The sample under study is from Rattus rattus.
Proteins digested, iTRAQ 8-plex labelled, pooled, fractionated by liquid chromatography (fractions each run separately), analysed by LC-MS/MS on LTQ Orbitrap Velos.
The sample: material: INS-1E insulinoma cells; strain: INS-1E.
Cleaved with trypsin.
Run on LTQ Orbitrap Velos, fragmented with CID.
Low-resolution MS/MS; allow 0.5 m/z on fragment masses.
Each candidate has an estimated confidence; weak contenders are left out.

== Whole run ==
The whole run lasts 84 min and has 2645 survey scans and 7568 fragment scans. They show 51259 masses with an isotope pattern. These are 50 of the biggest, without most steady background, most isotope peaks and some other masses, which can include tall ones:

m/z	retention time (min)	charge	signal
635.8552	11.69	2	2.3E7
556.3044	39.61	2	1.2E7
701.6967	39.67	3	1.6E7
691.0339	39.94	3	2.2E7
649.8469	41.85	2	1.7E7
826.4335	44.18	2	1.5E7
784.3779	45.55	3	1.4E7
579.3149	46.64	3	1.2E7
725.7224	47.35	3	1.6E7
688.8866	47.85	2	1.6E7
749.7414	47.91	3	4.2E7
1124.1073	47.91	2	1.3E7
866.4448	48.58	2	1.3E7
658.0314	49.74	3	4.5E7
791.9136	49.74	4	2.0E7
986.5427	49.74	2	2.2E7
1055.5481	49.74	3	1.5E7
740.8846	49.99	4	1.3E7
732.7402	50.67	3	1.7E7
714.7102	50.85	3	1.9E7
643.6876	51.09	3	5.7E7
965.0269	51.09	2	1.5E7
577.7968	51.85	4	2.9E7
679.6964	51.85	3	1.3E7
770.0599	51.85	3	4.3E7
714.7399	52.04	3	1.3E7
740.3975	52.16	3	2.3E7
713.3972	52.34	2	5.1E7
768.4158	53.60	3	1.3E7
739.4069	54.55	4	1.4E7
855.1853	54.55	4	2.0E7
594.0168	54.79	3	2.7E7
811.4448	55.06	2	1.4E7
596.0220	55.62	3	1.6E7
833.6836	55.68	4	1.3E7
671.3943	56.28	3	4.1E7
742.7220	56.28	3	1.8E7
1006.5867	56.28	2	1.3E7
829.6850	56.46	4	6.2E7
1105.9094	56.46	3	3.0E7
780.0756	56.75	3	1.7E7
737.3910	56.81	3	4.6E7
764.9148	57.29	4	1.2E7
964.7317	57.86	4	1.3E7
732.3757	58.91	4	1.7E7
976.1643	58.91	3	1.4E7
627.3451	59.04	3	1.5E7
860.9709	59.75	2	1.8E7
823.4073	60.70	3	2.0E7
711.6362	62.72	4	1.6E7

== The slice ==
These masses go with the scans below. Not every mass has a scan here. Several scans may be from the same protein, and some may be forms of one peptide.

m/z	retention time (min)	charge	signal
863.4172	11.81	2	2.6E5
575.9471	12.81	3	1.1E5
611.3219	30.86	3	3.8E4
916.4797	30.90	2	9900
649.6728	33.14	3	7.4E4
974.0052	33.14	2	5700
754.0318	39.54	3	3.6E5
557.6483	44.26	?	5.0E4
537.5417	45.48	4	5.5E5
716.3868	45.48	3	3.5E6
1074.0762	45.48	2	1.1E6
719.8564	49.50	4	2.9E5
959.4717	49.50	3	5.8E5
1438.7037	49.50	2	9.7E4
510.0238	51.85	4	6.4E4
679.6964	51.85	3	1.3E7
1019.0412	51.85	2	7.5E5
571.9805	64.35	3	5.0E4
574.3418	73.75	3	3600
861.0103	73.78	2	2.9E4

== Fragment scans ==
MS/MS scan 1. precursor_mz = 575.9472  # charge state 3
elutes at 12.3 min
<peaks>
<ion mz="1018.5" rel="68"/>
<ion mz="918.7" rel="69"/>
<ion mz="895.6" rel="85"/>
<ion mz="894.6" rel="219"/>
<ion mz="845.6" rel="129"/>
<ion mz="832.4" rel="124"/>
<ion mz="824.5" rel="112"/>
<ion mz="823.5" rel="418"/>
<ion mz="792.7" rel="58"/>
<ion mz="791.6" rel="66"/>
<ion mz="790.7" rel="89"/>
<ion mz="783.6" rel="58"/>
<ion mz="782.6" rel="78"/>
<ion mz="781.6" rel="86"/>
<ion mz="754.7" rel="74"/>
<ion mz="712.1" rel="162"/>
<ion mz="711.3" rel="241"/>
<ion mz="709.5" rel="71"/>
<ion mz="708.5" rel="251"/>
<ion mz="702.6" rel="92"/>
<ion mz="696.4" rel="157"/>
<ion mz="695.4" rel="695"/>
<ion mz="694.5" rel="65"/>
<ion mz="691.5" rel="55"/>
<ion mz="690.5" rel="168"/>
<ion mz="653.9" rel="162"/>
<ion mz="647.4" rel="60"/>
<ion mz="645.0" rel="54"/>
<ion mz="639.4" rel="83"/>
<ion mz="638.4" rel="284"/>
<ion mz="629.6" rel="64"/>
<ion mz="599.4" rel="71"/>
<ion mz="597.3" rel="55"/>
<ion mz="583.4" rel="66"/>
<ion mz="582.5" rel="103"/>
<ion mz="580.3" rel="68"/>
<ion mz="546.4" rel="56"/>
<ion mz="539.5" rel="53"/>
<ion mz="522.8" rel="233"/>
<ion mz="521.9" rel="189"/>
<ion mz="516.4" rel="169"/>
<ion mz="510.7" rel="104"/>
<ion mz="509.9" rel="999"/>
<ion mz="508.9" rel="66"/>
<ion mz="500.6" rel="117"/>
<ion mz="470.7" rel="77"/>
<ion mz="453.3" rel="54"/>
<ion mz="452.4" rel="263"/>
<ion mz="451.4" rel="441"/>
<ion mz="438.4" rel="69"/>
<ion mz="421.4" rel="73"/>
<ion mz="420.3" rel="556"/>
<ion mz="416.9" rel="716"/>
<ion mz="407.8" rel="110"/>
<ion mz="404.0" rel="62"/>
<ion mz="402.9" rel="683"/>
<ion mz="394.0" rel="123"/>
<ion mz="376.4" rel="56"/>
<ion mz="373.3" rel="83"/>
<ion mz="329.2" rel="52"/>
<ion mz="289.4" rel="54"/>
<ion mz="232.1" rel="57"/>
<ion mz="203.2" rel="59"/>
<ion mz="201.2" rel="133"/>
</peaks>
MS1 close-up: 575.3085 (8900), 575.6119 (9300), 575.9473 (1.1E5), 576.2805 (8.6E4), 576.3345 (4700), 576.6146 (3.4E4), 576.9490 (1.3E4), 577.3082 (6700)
Assigned peaks: b4-H2O 2+ at 407.8, b4 2+ at 416.9, b1 at 420.3, b1 isotope at 421.4, y1 at 451.4, b6 2+ at 509.9, y6 2+ at 516.4, b2 at 580.3, b8 2+ at 638.4, y8 2+ at 653.9, y3-H2O at 690.5, b3 at 695.4, b3 isotope at 696.4, y3 at 708.5, y3 isotope at 709.5, y4 at 823.5, y4 isotope at 824.5, b4 at 832.4, y5 at 894.6, y5 isotope at 895.6, b6 at 1018.5
Suggested sequence: [iTRAQ8plex]-DC[Carbamidomethyl]DHADEQK[iTRAQ8plex]
ID confidence: very high, 99%
From: CCHC-type zinc finger nucleic acid binding protein (Cnbp, P62634, Rattus norvegicus)

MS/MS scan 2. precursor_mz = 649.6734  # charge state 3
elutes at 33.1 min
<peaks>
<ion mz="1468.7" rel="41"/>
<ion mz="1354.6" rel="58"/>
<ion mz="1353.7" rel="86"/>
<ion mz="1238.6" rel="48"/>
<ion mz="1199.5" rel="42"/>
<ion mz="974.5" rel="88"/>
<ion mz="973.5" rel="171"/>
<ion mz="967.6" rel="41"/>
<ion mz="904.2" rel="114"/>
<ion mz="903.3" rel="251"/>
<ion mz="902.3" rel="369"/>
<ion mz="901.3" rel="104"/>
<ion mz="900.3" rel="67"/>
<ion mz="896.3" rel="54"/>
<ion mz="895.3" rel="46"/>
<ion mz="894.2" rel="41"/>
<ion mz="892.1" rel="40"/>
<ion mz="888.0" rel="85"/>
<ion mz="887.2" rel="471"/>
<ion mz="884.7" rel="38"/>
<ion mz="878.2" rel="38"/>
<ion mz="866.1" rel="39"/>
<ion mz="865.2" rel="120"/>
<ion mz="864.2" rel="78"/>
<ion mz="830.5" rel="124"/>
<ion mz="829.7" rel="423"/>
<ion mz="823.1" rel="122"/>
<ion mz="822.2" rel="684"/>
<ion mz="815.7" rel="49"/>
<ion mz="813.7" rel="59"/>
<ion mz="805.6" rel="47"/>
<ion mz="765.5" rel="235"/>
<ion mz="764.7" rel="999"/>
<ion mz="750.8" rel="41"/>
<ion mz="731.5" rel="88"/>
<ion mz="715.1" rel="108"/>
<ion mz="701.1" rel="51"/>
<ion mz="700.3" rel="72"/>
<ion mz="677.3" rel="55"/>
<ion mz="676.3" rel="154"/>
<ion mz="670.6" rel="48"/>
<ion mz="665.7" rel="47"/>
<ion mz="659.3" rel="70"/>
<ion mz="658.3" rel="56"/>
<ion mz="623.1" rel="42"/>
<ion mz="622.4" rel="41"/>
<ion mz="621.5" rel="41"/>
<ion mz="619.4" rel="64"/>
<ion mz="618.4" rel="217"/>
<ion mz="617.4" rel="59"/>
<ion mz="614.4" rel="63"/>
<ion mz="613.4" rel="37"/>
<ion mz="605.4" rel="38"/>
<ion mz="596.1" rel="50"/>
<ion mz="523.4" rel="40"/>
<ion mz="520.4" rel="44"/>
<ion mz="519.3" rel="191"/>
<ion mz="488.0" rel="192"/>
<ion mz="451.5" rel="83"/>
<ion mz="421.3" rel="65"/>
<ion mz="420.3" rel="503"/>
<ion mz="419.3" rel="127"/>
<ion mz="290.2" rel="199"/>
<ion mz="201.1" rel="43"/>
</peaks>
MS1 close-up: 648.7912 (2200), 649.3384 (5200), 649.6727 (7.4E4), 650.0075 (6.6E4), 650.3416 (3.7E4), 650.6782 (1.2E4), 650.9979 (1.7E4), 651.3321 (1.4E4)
Assigned peaks: y2 at 290.2, y3 at 419.3, b1 at 420.3, b1 isotope at 421.3, y7 2+ at 451.5, b6 2+ at 488.0, b2 at 519.3, b2 isotope at 520.4, b7 2+ at 523.4, b3 at 618.4, b3 isotope at 619.4, y5-H2O at 658.3, y5-NH3 at 659.3, y5 at 676.3, y5 isotope at 677.3, y12 2+ at 715.1, b4 at 731.5, y13 2+ or b11 2+ at 764.7, b12 2+ at 829.7, b13 2+ at 887.2, y7 at 902.3, y7 isotope at 903.3, y8 at 973.5, y8 isotope at 974.5, y10-NH3 at 1199.5
Suggested sequence: [iTRAQ8plex]-DVVLSRAPEQEEDR
ID confidence: very high, 99%
From: Tetratricopeptide repeat domain 7A (Ttc7a, A0A0G2JX01, Rattus norvegicus)

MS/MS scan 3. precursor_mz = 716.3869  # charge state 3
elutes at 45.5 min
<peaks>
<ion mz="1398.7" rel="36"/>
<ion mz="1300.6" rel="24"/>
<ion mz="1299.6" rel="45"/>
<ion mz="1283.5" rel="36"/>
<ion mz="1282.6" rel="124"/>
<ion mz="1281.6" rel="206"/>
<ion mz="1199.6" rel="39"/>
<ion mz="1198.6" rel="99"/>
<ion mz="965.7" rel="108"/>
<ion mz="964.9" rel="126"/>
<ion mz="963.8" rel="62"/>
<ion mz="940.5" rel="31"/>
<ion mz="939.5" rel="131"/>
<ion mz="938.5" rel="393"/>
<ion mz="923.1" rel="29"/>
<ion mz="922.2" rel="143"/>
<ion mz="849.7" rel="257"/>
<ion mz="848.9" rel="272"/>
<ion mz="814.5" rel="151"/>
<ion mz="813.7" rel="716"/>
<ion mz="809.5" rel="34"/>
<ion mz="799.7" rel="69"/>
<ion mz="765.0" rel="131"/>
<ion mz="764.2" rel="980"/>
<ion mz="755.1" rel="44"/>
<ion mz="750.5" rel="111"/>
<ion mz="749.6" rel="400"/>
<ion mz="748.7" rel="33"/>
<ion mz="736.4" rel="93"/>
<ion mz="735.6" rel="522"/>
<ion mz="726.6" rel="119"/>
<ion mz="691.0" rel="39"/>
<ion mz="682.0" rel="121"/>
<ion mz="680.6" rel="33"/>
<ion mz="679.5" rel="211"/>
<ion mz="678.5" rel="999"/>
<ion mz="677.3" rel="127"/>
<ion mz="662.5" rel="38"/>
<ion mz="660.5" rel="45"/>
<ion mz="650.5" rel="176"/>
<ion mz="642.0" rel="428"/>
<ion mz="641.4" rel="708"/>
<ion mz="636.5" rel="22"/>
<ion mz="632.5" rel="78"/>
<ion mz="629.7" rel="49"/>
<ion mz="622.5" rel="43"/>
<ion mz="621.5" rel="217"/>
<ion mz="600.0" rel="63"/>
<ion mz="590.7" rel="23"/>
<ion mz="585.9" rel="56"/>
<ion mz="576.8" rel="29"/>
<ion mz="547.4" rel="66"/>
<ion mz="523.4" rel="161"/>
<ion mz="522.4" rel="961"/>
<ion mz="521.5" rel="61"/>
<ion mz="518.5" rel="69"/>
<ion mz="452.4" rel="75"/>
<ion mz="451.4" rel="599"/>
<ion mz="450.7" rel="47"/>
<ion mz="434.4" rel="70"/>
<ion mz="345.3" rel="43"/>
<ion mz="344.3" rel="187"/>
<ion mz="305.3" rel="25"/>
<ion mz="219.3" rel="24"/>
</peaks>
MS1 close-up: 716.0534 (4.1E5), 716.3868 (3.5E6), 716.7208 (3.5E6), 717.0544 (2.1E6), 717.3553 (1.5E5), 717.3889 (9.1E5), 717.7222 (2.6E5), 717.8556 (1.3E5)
Assigned peaks: y1 at 451.4, y1 isotope at 452.4, y2 at 522.4, y2 isotope at 523.4, b2 at 547.4, b7 2+ at 600.0, y3 at 621.5, y3 isotope at 622.5, b8-H2O 2+ at 641.4, b8 2+ at 650.5, y4-H2O at 660.5, b3 at 662.5, y4 at 678.5, y4 isotope at 679.5, b9-H2O 2+ at 691.0, b10-H2O 2+ at 726.6, b10 2+ at 735.6, y5 at 749.6, y5 isotope at 750.5, b11-H2O 2+ at 755.1, b11 2+ at 764.2, b4 at 809.5, b12 2+ at 813.7, b5 at 938.5, b5 isotope at 939.5, b7 at 1198.6, b7 isotope at 1199.6, b8-H2O at 1281.6, b8-H2O isotope at 1282.6, b8 at 1299.6, b8 isotope at 1300.6, b9 at 1398.7
Suggested sequence: [iTRAQ8plex]-ELDM[Oxidation]EPYTVAGVAK[iTRAQ8plex]
ID confidence: very high, 99%
From: ubiquitinyl hydrolase 1 (Usp9x, A0A0G2K2C7, Rattus norvegicus)

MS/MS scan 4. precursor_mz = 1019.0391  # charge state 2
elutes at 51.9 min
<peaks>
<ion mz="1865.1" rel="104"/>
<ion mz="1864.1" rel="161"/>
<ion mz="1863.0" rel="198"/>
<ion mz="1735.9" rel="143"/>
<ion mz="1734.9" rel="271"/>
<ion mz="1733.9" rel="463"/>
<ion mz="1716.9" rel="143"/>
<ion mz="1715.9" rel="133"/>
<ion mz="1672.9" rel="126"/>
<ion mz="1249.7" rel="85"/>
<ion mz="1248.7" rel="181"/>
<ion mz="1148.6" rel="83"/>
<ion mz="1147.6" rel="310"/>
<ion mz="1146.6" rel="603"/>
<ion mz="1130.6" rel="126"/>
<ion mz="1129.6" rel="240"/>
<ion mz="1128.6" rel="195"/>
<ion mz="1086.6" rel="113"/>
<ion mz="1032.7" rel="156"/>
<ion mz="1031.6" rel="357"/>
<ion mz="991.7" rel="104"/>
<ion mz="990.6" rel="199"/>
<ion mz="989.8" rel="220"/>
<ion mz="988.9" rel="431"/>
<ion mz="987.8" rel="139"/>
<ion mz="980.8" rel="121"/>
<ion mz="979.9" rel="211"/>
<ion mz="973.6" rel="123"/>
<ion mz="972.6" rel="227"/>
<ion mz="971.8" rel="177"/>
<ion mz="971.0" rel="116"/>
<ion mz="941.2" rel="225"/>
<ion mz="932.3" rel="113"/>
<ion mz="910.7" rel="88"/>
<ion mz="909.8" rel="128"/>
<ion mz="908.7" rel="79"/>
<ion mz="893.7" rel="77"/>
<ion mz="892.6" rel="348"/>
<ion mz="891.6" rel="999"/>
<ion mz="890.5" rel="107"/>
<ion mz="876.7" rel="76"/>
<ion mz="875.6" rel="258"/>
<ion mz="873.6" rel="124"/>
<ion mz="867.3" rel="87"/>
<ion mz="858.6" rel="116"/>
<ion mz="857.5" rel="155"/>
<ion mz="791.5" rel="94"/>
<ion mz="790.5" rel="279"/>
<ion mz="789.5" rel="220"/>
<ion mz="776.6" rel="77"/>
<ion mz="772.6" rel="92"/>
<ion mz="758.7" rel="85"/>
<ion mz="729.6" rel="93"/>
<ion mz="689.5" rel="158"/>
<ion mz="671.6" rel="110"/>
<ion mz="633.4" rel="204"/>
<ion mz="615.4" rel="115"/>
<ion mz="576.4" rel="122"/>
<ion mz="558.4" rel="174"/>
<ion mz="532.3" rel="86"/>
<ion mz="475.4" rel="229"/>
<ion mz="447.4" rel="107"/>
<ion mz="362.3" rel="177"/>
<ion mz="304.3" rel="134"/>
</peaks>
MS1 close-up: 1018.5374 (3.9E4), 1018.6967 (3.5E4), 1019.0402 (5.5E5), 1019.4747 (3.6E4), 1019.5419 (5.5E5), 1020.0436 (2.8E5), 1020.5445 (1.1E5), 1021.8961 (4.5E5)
Assigned peaks: y2 at 304.3, b1 at 362.3, a2 at 447.4, b2 at 475.4, y4 at 532.3, b3-H2O at 558.4, b3 at 576.4, y5-H2O at 615.4, y5 at 633.4, b4-H2O at 671.6, b4 at 689.5, b5-H2O at 758.7, b5 at 776.6, y6 at 789.5, b6-H2O at 873.6, b6 at 891.6, b6 isotope at 892.6, b14 2+ at 932.3, y8 at 1031.6, y8 isotope at 1032.7, y9-H2O at 1128.6, y9-NH3 at 1129.6, y9-NH3 isotope at 1130.6, y9 at 1146.6, y9 isotope at 1147.6, b9 at 1248.7, b9 isotope at 1249.7, b13-H2O at 1715.9, b13-H2O isotope at 1716.9, b13 at 1733.9, b13 isotope at 1734.9, b14 at 1863.0, b14 isotope at 1864.1
Suggested sequence: [iTRAQ8plex]-GLTLSDDLERTVEER
ID confidence: very high, 99%
From: Eukaryotic translation initiation factor 5 (Eif5, Q07205, Rattus norvegicus)

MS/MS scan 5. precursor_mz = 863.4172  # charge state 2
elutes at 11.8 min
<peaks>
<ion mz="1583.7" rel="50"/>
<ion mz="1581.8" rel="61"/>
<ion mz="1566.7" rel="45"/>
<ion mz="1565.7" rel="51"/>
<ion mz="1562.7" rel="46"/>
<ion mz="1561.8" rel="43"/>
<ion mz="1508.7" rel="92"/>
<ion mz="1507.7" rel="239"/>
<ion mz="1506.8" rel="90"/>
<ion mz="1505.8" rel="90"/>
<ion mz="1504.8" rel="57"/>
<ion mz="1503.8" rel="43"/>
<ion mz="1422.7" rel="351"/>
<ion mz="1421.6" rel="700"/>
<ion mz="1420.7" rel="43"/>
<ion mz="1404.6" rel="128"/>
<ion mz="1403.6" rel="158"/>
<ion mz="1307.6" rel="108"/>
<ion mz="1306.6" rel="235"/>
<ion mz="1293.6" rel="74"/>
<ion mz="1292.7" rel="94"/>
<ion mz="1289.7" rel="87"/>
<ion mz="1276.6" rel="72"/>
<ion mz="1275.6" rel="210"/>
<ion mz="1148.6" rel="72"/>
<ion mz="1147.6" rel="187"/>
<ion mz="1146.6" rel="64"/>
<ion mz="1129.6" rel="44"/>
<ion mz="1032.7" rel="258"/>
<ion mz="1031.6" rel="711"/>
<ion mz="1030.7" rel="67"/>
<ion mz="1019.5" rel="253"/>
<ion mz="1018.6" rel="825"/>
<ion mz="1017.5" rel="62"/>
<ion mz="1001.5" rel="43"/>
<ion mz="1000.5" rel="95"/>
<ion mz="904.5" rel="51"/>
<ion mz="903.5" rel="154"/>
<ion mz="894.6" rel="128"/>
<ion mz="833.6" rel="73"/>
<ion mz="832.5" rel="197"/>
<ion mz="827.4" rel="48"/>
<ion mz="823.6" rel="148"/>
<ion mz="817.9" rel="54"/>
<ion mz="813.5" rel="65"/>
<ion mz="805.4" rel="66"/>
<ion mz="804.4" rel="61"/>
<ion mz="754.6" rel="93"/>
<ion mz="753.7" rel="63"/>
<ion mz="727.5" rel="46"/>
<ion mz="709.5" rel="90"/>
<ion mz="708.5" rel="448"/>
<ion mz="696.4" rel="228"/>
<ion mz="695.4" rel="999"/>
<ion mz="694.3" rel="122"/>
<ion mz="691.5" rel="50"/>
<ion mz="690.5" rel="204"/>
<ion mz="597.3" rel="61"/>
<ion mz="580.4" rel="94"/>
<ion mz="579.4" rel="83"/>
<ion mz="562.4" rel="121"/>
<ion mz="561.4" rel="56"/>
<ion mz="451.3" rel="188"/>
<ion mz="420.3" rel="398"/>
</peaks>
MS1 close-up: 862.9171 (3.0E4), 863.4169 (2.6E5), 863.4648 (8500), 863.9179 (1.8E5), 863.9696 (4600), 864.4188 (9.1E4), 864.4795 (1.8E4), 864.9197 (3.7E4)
The same neutral mass as scan 1, at another charge and at about the same time. Shared peaks include scan 1's b2, b3, b4, b6, y1, y3, y4 and y5.
Assigned peaks: b1 at 420.3, y1 at 451.3, y2-H2O at 561.4, b2-H2O at 562.4, y2 at 579.4, b2 at 580.4, y3-H2O at 690.5, b3 at 695.4, b3 isotope at 696.4, y3 at 708.5, y3 isotope at 709.5, a4 at 804.4, y4 at 823.6, b4 at 832.5, b4 isotope at 833.6, y5 at 894.6, b5 at 903.5, b5 isotope at 904.5, b6-H2O at 1000.5, b6 at 1018.6, b6 isotope at 1019.5, y6 at 1031.6, y6 isotope at 1032.7, y7 at 1146.6, b7 at 1147.6, b7 isotope at 1148.6, b8 at 1275.6, b8 isotope at 1276.6, y8-NH3 at 1289.7, y8 at 1306.6, y8 isotope at 1307.6
Suggested sequence: [iTRAQ8plex]-DC[Carbamidomethyl]DHADEQK[iTRAQ8plex]
ID confidence: very high, 99%
From: CCHC-type zinc finger nucleic acid binding protein (Cnbp, P62634, Rattus norvegicus)

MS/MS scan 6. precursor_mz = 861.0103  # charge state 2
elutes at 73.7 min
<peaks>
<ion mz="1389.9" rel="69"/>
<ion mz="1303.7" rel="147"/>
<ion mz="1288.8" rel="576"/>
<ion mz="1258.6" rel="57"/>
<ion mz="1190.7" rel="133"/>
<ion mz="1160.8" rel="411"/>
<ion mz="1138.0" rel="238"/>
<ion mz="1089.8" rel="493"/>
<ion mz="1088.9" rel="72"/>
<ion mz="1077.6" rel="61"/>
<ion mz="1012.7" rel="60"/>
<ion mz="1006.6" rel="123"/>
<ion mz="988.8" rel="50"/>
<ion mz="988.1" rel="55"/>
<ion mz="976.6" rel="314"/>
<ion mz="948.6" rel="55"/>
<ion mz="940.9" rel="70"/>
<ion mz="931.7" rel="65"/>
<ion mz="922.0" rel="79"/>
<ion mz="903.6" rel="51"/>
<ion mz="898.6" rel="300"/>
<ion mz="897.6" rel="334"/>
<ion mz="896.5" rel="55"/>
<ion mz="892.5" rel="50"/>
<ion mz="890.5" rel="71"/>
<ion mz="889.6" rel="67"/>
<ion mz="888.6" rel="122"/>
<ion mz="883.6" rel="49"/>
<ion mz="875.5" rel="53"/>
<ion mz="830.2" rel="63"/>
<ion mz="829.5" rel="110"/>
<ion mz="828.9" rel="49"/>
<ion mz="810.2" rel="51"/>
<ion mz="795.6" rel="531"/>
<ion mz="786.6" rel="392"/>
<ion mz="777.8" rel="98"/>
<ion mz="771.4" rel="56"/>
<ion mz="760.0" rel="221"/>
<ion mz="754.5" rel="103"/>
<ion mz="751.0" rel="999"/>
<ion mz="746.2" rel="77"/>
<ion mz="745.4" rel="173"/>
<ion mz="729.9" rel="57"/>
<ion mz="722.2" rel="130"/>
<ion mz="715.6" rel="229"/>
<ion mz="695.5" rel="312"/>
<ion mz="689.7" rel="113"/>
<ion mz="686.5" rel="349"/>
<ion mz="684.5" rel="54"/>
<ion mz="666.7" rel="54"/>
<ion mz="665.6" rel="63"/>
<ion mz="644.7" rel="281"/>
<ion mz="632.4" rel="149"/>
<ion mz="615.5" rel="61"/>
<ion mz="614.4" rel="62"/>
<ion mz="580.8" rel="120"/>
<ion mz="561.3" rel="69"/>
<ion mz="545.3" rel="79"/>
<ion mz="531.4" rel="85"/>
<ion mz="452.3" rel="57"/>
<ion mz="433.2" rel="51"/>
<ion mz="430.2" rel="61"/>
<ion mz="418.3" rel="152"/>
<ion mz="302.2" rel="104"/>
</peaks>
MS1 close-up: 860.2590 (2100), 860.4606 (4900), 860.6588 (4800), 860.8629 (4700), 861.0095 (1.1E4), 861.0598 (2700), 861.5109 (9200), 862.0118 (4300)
Assigned peaks: b1 at 418.3, y4 at 433.2, b2 at 531.4, y5 at 561.3, y6-H2O at 614.4, y6 at 632.4, b3 at 644.7, b4 at 715.6, y7 at 745.4, y7 isotope at 746.2, b5 at 829.5, y8-NH3 at 875.5, y8 at 892.5, a6 at 948.6, b6 at 976.6, y9 at 1006.6, y10 at 1077.6, b7 at 1089.8, b8 at 1160.8, y11 at 1190.7, b9 at 1288.8, y12 at 1303.7, b10 at 1389.9
Suggested sequence: [iTRAQ8plex]-ILLANFLAQTEAL
ID confidence: very high, 99%
From: Glucose-6-phosphate isomerase (Gpi, Q6P6V0, Rattus norvegicus)

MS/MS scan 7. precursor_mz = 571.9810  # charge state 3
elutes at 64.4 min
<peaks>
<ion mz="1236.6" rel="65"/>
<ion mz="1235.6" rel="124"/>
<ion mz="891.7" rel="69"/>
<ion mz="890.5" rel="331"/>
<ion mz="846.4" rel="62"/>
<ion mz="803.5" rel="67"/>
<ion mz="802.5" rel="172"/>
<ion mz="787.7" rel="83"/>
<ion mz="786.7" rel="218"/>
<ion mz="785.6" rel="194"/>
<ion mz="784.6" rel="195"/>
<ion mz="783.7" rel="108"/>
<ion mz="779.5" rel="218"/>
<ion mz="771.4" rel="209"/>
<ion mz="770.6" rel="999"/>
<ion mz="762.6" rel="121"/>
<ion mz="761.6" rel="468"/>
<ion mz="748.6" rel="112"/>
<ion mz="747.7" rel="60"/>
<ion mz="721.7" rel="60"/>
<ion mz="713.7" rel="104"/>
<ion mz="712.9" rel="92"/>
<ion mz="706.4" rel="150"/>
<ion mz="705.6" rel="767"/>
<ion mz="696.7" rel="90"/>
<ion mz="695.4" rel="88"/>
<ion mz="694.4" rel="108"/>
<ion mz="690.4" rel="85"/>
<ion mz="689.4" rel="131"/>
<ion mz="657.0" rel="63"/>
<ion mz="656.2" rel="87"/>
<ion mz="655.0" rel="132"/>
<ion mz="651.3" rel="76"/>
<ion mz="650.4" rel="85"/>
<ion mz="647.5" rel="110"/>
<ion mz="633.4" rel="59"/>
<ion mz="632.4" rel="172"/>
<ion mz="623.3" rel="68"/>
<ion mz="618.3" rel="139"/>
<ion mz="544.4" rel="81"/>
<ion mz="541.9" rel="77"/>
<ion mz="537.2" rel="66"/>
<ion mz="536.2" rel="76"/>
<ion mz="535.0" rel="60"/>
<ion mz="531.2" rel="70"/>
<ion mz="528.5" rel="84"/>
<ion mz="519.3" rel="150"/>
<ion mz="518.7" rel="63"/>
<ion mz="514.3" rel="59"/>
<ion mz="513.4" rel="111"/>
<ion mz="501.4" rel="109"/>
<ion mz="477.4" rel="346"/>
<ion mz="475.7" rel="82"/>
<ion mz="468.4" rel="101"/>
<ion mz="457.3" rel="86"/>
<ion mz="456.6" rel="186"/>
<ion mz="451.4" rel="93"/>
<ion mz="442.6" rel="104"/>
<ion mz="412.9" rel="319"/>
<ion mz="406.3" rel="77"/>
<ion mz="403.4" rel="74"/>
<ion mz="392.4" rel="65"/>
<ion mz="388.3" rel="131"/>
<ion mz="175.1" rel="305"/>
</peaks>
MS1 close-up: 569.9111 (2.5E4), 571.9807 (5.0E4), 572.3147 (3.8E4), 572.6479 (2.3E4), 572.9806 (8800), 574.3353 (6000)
Assigned peaks: y1 at 175.1, y3 at 403.4, b1 at 406.3, y8-H2O 2+ at 468.4, y8 2+ at 477.4, b2-H2O at 501.4, b6 2+ or y4-H2O at 513.4, b2 at 519.3, y4 at 531.2, y9 2+ at 541.9, y5 at 618.3, b3 at 632.4, b3 isotope at 633.4, b9-H2O 2+ at 647.5, y11 2+ at 655.0, y6 at 689.4, b10 2+ at 712.9, b11-H2O 2+ or b4 at 761.6, b11 2+ at 770.6, y7 at 802.5, y7 isotope at 803.5
Suggested sequence: [iTRAQ8plex]-TLLEELASQLDR and a sodium ion in place of a proton (+21.982 Da), position not fixed by the fragments
ID confidence: high, 90%
From: Golgin subfamily A member 4 (Golga4, Q5U4E6, Rattus norvegicus)

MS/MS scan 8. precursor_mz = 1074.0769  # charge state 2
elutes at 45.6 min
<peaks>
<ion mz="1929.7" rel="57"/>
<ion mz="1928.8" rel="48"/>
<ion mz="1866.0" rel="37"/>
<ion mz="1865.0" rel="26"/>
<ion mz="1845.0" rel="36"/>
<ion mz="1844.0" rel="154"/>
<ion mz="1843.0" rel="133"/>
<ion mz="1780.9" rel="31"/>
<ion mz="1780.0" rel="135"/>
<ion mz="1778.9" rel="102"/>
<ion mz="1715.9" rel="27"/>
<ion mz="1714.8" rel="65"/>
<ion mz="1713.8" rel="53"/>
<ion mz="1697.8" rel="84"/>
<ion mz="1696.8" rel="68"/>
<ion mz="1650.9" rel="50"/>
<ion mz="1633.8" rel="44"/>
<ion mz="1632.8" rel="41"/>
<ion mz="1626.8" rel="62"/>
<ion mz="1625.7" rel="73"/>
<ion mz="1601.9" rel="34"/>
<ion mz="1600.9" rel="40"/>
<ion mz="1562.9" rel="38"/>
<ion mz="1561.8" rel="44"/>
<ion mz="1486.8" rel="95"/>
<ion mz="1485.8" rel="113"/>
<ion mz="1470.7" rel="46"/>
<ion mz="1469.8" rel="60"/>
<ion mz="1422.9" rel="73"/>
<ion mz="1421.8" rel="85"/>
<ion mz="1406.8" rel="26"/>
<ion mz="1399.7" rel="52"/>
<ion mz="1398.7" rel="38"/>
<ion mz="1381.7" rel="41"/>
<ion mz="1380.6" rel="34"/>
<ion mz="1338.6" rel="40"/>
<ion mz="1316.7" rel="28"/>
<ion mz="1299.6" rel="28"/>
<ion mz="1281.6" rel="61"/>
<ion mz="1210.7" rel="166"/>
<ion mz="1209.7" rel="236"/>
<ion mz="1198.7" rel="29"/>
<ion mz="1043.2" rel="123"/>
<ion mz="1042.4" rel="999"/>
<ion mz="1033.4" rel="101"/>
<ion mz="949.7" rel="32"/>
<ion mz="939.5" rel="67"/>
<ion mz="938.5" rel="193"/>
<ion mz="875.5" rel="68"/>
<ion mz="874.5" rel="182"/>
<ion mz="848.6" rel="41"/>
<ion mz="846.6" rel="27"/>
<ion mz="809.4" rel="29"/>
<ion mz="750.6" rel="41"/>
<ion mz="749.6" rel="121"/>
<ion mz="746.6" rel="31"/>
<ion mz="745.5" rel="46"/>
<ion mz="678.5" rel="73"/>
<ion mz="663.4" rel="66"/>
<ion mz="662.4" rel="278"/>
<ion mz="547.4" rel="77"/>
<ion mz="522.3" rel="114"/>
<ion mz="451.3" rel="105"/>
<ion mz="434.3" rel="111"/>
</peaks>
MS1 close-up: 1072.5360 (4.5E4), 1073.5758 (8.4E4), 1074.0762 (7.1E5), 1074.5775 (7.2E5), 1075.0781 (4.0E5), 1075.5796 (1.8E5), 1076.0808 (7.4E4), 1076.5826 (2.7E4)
Same neutral mass as scan 3, in a different charge state and at about the same time. Shared peaks include scan 3's b5, b7, b8, b9, y1, y2, y4 and y5.
Assigned peaks: b1 at 434.3, y1 at 451.3, y2 at 522.3, b2 at 547.4, b3 at 662.4, b3 isotope at 663.4, y4 at 678.5, y5 at 749.6, y5 isotope at 750.6, b4 at 809.4, y6 at 848.6, b5 at 938.5, b5 isotope at 939.5, y7 at 949.7, b7 at 1198.7, y9 at 1209.7, y9 isotope at 1210.7, b8-H2O at 1281.6, b8 at 1299.6, y10 at 1338.6, b9-H2O at 1380.6, b9-NH3 at 1381.7, b9 at 1398.7, b10 at 1469.8, b10 isotope at 1470.7, y11 at 1485.8, y11 isotope at 1486.8, y12 at 1600.9, y12 isotope at 1601.9, b12 at 1625.7, b12 isotope at 1626.8, b13 at 1696.8, b13 isotope at 1697.8, y13 at 1713.8, y13 isotope at 1714.8
Suggested sequence: [iTRAQ8plex]-ELDM[Oxidation]EPYTVAGVAK[iTRAQ8plex]
ID confidence: very high, 99%
From: ubiquitinyl hydrolase 1 (Usp9x, A0A0G2K2C7, Rattus norvegicus)

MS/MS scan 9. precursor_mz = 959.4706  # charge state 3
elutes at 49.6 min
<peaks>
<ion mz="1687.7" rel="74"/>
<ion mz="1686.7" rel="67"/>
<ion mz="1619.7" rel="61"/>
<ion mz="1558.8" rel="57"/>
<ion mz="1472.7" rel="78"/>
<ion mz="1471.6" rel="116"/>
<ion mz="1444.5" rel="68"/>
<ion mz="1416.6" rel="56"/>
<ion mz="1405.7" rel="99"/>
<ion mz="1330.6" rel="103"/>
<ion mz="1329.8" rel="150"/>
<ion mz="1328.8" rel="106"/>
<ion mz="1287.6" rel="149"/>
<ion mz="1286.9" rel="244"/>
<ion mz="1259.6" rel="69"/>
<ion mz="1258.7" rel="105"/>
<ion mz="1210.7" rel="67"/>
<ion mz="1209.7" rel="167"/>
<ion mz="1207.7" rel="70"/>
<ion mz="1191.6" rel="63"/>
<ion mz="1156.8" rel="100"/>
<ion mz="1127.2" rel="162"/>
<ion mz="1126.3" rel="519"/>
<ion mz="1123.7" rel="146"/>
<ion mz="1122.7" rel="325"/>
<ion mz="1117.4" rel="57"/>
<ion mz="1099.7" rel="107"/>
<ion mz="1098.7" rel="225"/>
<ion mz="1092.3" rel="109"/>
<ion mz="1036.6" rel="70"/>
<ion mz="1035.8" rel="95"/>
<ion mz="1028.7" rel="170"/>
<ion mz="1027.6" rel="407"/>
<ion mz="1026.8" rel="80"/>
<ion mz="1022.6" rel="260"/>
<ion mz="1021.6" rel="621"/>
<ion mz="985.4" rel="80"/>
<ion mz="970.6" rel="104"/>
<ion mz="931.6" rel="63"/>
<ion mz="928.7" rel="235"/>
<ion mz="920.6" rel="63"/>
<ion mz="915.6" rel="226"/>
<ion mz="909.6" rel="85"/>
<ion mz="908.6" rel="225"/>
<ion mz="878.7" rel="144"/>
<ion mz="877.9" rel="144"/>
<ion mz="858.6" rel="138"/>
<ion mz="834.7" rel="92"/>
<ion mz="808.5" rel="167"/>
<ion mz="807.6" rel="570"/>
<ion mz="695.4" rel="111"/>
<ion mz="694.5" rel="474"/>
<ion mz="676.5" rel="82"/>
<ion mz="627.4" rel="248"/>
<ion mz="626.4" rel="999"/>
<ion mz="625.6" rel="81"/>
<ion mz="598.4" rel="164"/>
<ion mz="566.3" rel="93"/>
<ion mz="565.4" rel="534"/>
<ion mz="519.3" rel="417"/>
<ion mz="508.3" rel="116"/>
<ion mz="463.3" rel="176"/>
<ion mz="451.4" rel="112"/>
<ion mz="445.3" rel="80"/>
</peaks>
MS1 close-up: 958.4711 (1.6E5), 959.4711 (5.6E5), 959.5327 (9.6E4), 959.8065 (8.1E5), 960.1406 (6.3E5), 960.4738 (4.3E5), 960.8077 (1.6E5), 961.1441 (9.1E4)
Assigned peaks: b2-H2O at 445.3, y1 at 451.4, b2 at 463.3, y2 at 508.3, y3 at 565.4, y3 isotope at 566.3, a3 at 598.4, b3 at 626.4, b3 isotope at 627.4, y4-H2O at 676.5, y4 at 694.5, y4 isotope at 695.4, y5 at 807.6, y5 isotope at 808.5, y12 2+ at 834.7, y13 2+ at 877.9, b6 at 908.6, b6 isotope at 909.6, y14 2+ at 928.7, y6 at 970.6, y15 2+ at 985.4, b7 at 1021.6, b7 isotope at 1022.6, b16-H2O 2+ at 1026.8, y7 at 1027.6, y7 isotope at 1028.7, b16 2+ at 1035.8, b17 2+ at 1092.3, y8 at 1098.7, y8 isotope at 1099.7, b8 at 1122.7, b8 isotope at 1123.7, y18 2+ at 1126.3, b18 2+ at 1156.8, b9-H2O at 1191.6, y19 2+ at 1207.7, b9 at 1209.7, b9 isotope at 1210.7, y9 at 1258.7, y9 isotope at 1259.6, y10 at 1405.7, b11 at 1471.6, b11 isotope at 1472.7
Suggested sequence: [iTRAQ8plex]-SAYPGQITSN[Deamidated]M[Oxidation]FC[Carbamidomethyl]AGYLEGGK[iTRAQ8plex]
ID confidence: very high, 98%
From: Serine protease 1 (PRSS1, P00760, Bos taurus), a common contaminant

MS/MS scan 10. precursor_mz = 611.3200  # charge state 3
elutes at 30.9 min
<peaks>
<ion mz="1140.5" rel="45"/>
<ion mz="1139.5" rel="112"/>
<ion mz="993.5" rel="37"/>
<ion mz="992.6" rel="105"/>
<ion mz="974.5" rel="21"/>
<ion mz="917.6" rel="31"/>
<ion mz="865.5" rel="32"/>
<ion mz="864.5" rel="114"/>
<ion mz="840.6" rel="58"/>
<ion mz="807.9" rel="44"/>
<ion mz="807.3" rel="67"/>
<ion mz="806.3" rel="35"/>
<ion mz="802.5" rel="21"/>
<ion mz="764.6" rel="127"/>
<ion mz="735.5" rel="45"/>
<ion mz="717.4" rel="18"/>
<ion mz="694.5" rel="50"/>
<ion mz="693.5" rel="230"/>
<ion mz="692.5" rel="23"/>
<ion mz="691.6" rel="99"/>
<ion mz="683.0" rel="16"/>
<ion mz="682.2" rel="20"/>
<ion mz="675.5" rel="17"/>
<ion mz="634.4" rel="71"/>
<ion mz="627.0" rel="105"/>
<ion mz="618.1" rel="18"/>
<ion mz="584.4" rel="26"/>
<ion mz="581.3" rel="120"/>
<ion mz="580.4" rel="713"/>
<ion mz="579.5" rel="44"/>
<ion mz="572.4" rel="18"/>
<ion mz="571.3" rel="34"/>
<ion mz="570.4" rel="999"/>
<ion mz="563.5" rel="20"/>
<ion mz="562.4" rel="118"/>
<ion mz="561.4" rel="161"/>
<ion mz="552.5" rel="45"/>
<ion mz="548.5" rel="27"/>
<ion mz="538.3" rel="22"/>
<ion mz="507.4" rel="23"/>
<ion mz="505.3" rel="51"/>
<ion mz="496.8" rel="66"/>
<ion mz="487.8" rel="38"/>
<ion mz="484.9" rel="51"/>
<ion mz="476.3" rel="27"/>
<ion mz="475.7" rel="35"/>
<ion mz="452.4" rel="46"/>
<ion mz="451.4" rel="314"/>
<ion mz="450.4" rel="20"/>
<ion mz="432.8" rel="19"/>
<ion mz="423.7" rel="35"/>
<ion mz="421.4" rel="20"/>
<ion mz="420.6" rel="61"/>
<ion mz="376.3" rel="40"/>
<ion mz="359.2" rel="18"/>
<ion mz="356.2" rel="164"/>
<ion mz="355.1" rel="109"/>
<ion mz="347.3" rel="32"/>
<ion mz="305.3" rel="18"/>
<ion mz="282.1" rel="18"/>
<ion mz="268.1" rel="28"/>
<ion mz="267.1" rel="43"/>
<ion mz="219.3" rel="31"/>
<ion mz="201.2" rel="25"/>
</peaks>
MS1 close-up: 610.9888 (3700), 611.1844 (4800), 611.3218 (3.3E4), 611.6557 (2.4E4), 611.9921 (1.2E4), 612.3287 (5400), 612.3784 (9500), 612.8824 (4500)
Assigned peaks: y3 2+ at 347.3, b1 at 376.3, b5-H2O 2+ at 423.7, y1 at 451.4, y1 isotope at 452.4, y5 2+ at 484.9, b6-H2O 2+ at 487.8, b6 2+ at 496.8, b2 at 505.3, b7-H2O 2+ at 561.4, b7 2+ at 570.4, y2 at 580.4, y2 isotope at 581.3, b8 2+ at 627.0, b3 at 634.4, b9 2+ at 691.6, y3 at 693.5, y3 isotope at 694.5, b4 at 735.5, y4 at 840.6, b5 at 864.5, b5 isotope at 865.5, b6-H2O at 974.5, b6 at 992.6, b6 isotope at 993.5, b7 at 1139.5, b7 isotope at 1140.5
Suggested sequence: [iTRAQ8plex]-AEETEQM[Oxidation]IEK[iTRAQ8plex]
ID confidence: very high, 99%
From: Vesicle amine transport 1-like (Vat1l, M0R3N4, Rattus norvegicus)

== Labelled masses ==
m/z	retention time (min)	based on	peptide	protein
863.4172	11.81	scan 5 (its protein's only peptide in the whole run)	[iTRAQ8plex]-DC[Carbamidomethyl]DHADEQK[iTRAQ8plex]	Cnbp (rests on one peptide)
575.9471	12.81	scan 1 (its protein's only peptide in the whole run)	[iTRAQ8plex]-DC[Carbamidomethyl]DHADEQK[iTRAQ8plex]	Cnbp (rests on one peptide)
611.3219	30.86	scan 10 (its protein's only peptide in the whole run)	[iTRAQ8plex]-AEETEQM[Oxidation]IEK[iTRAQ8plex]	Vat1l (rests on one peptide)
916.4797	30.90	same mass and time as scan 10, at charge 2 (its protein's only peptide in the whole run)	[iTRAQ8plex]-AEETEQM[Oxidation]IEK[iTRAQ8plex]	Vat1l (rests on one peptide)
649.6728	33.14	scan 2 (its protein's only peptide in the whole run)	[iTRAQ8plex]-DVVLSRAPEQEEDR	Ttc7a (rests on one peptide)
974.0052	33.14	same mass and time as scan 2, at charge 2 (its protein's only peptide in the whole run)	[iTRAQ8plex]-DVVLSRAPEQEEDR	Ttc7a (rests on one peptide)
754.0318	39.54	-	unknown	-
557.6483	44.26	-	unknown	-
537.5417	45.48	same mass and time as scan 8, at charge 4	[iTRAQ8plex]-ELDM[Oxidation]EPYTVAGVAK[iTRAQ8plex]	Usp9x
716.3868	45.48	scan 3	[iTRAQ8plex]-ELDM[Oxidation]EPYTVAGVAK[iTRAQ8plex]	Usp9x
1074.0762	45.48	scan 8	[iTRAQ8plex]-ELDM[Oxidation]EPYTVAGVAK[iTRAQ8plex]	Usp9x
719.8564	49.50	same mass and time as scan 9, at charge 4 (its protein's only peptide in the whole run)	[iTRAQ8plex]-SAYPGQITSN[Deamidated]M[Oxidation]FC[Carbamidomethyl]AGYLEGGK[iTRAQ8plex]	PRSS1 of Bos taurus, a contaminant (rests on one peptide)
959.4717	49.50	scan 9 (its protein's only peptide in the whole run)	[iTRAQ8plex]-SAYPGQITSN[Deamidated]M[Oxidation]FC[Carbamidomethyl]AGYLEGGK[iTRAQ8plex]	PRSS1 of Bos taurus, a contaminant (rests on one peptide)
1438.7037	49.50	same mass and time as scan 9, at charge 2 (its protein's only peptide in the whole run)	[iTRAQ8plex]-SAYPGQITSN[Deamidated]M[Oxidation]FC[Carbamidomethyl]AGYLEGGK[iTRAQ8plex]	PRSS1 of Bos taurus, a contaminant (rests on one peptide)
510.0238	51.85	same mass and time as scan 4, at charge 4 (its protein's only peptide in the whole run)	[iTRAQ8plex]-GLTLSDDLERTVEER	Eif5 (rests on one peptide)
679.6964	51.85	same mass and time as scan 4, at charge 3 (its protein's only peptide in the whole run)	[iTRAQ8plex]-GLTLSDDLERTVEER	Eif5 (rests on one peptide)
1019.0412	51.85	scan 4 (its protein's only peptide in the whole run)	[iTRAQ8plex]-GLTLSDDLERTVEER	Eif5 (rests on one peptide)
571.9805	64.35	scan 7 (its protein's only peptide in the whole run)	[iTRAQ8plex]-TLLEELASQLDR + a sodium ion in place of a proton (+21.982 Da) (site open)	Golga4 (rests on one peptide)
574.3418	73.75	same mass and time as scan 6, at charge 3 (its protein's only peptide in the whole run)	[iTRAQ8plex]-ILLANFLAQTEAL	Gpi (rests on one peptide)
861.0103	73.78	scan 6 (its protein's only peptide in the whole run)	[iTRAQ8plex]-ILLANFLAQTEAL	Gpi (rests on one peptide)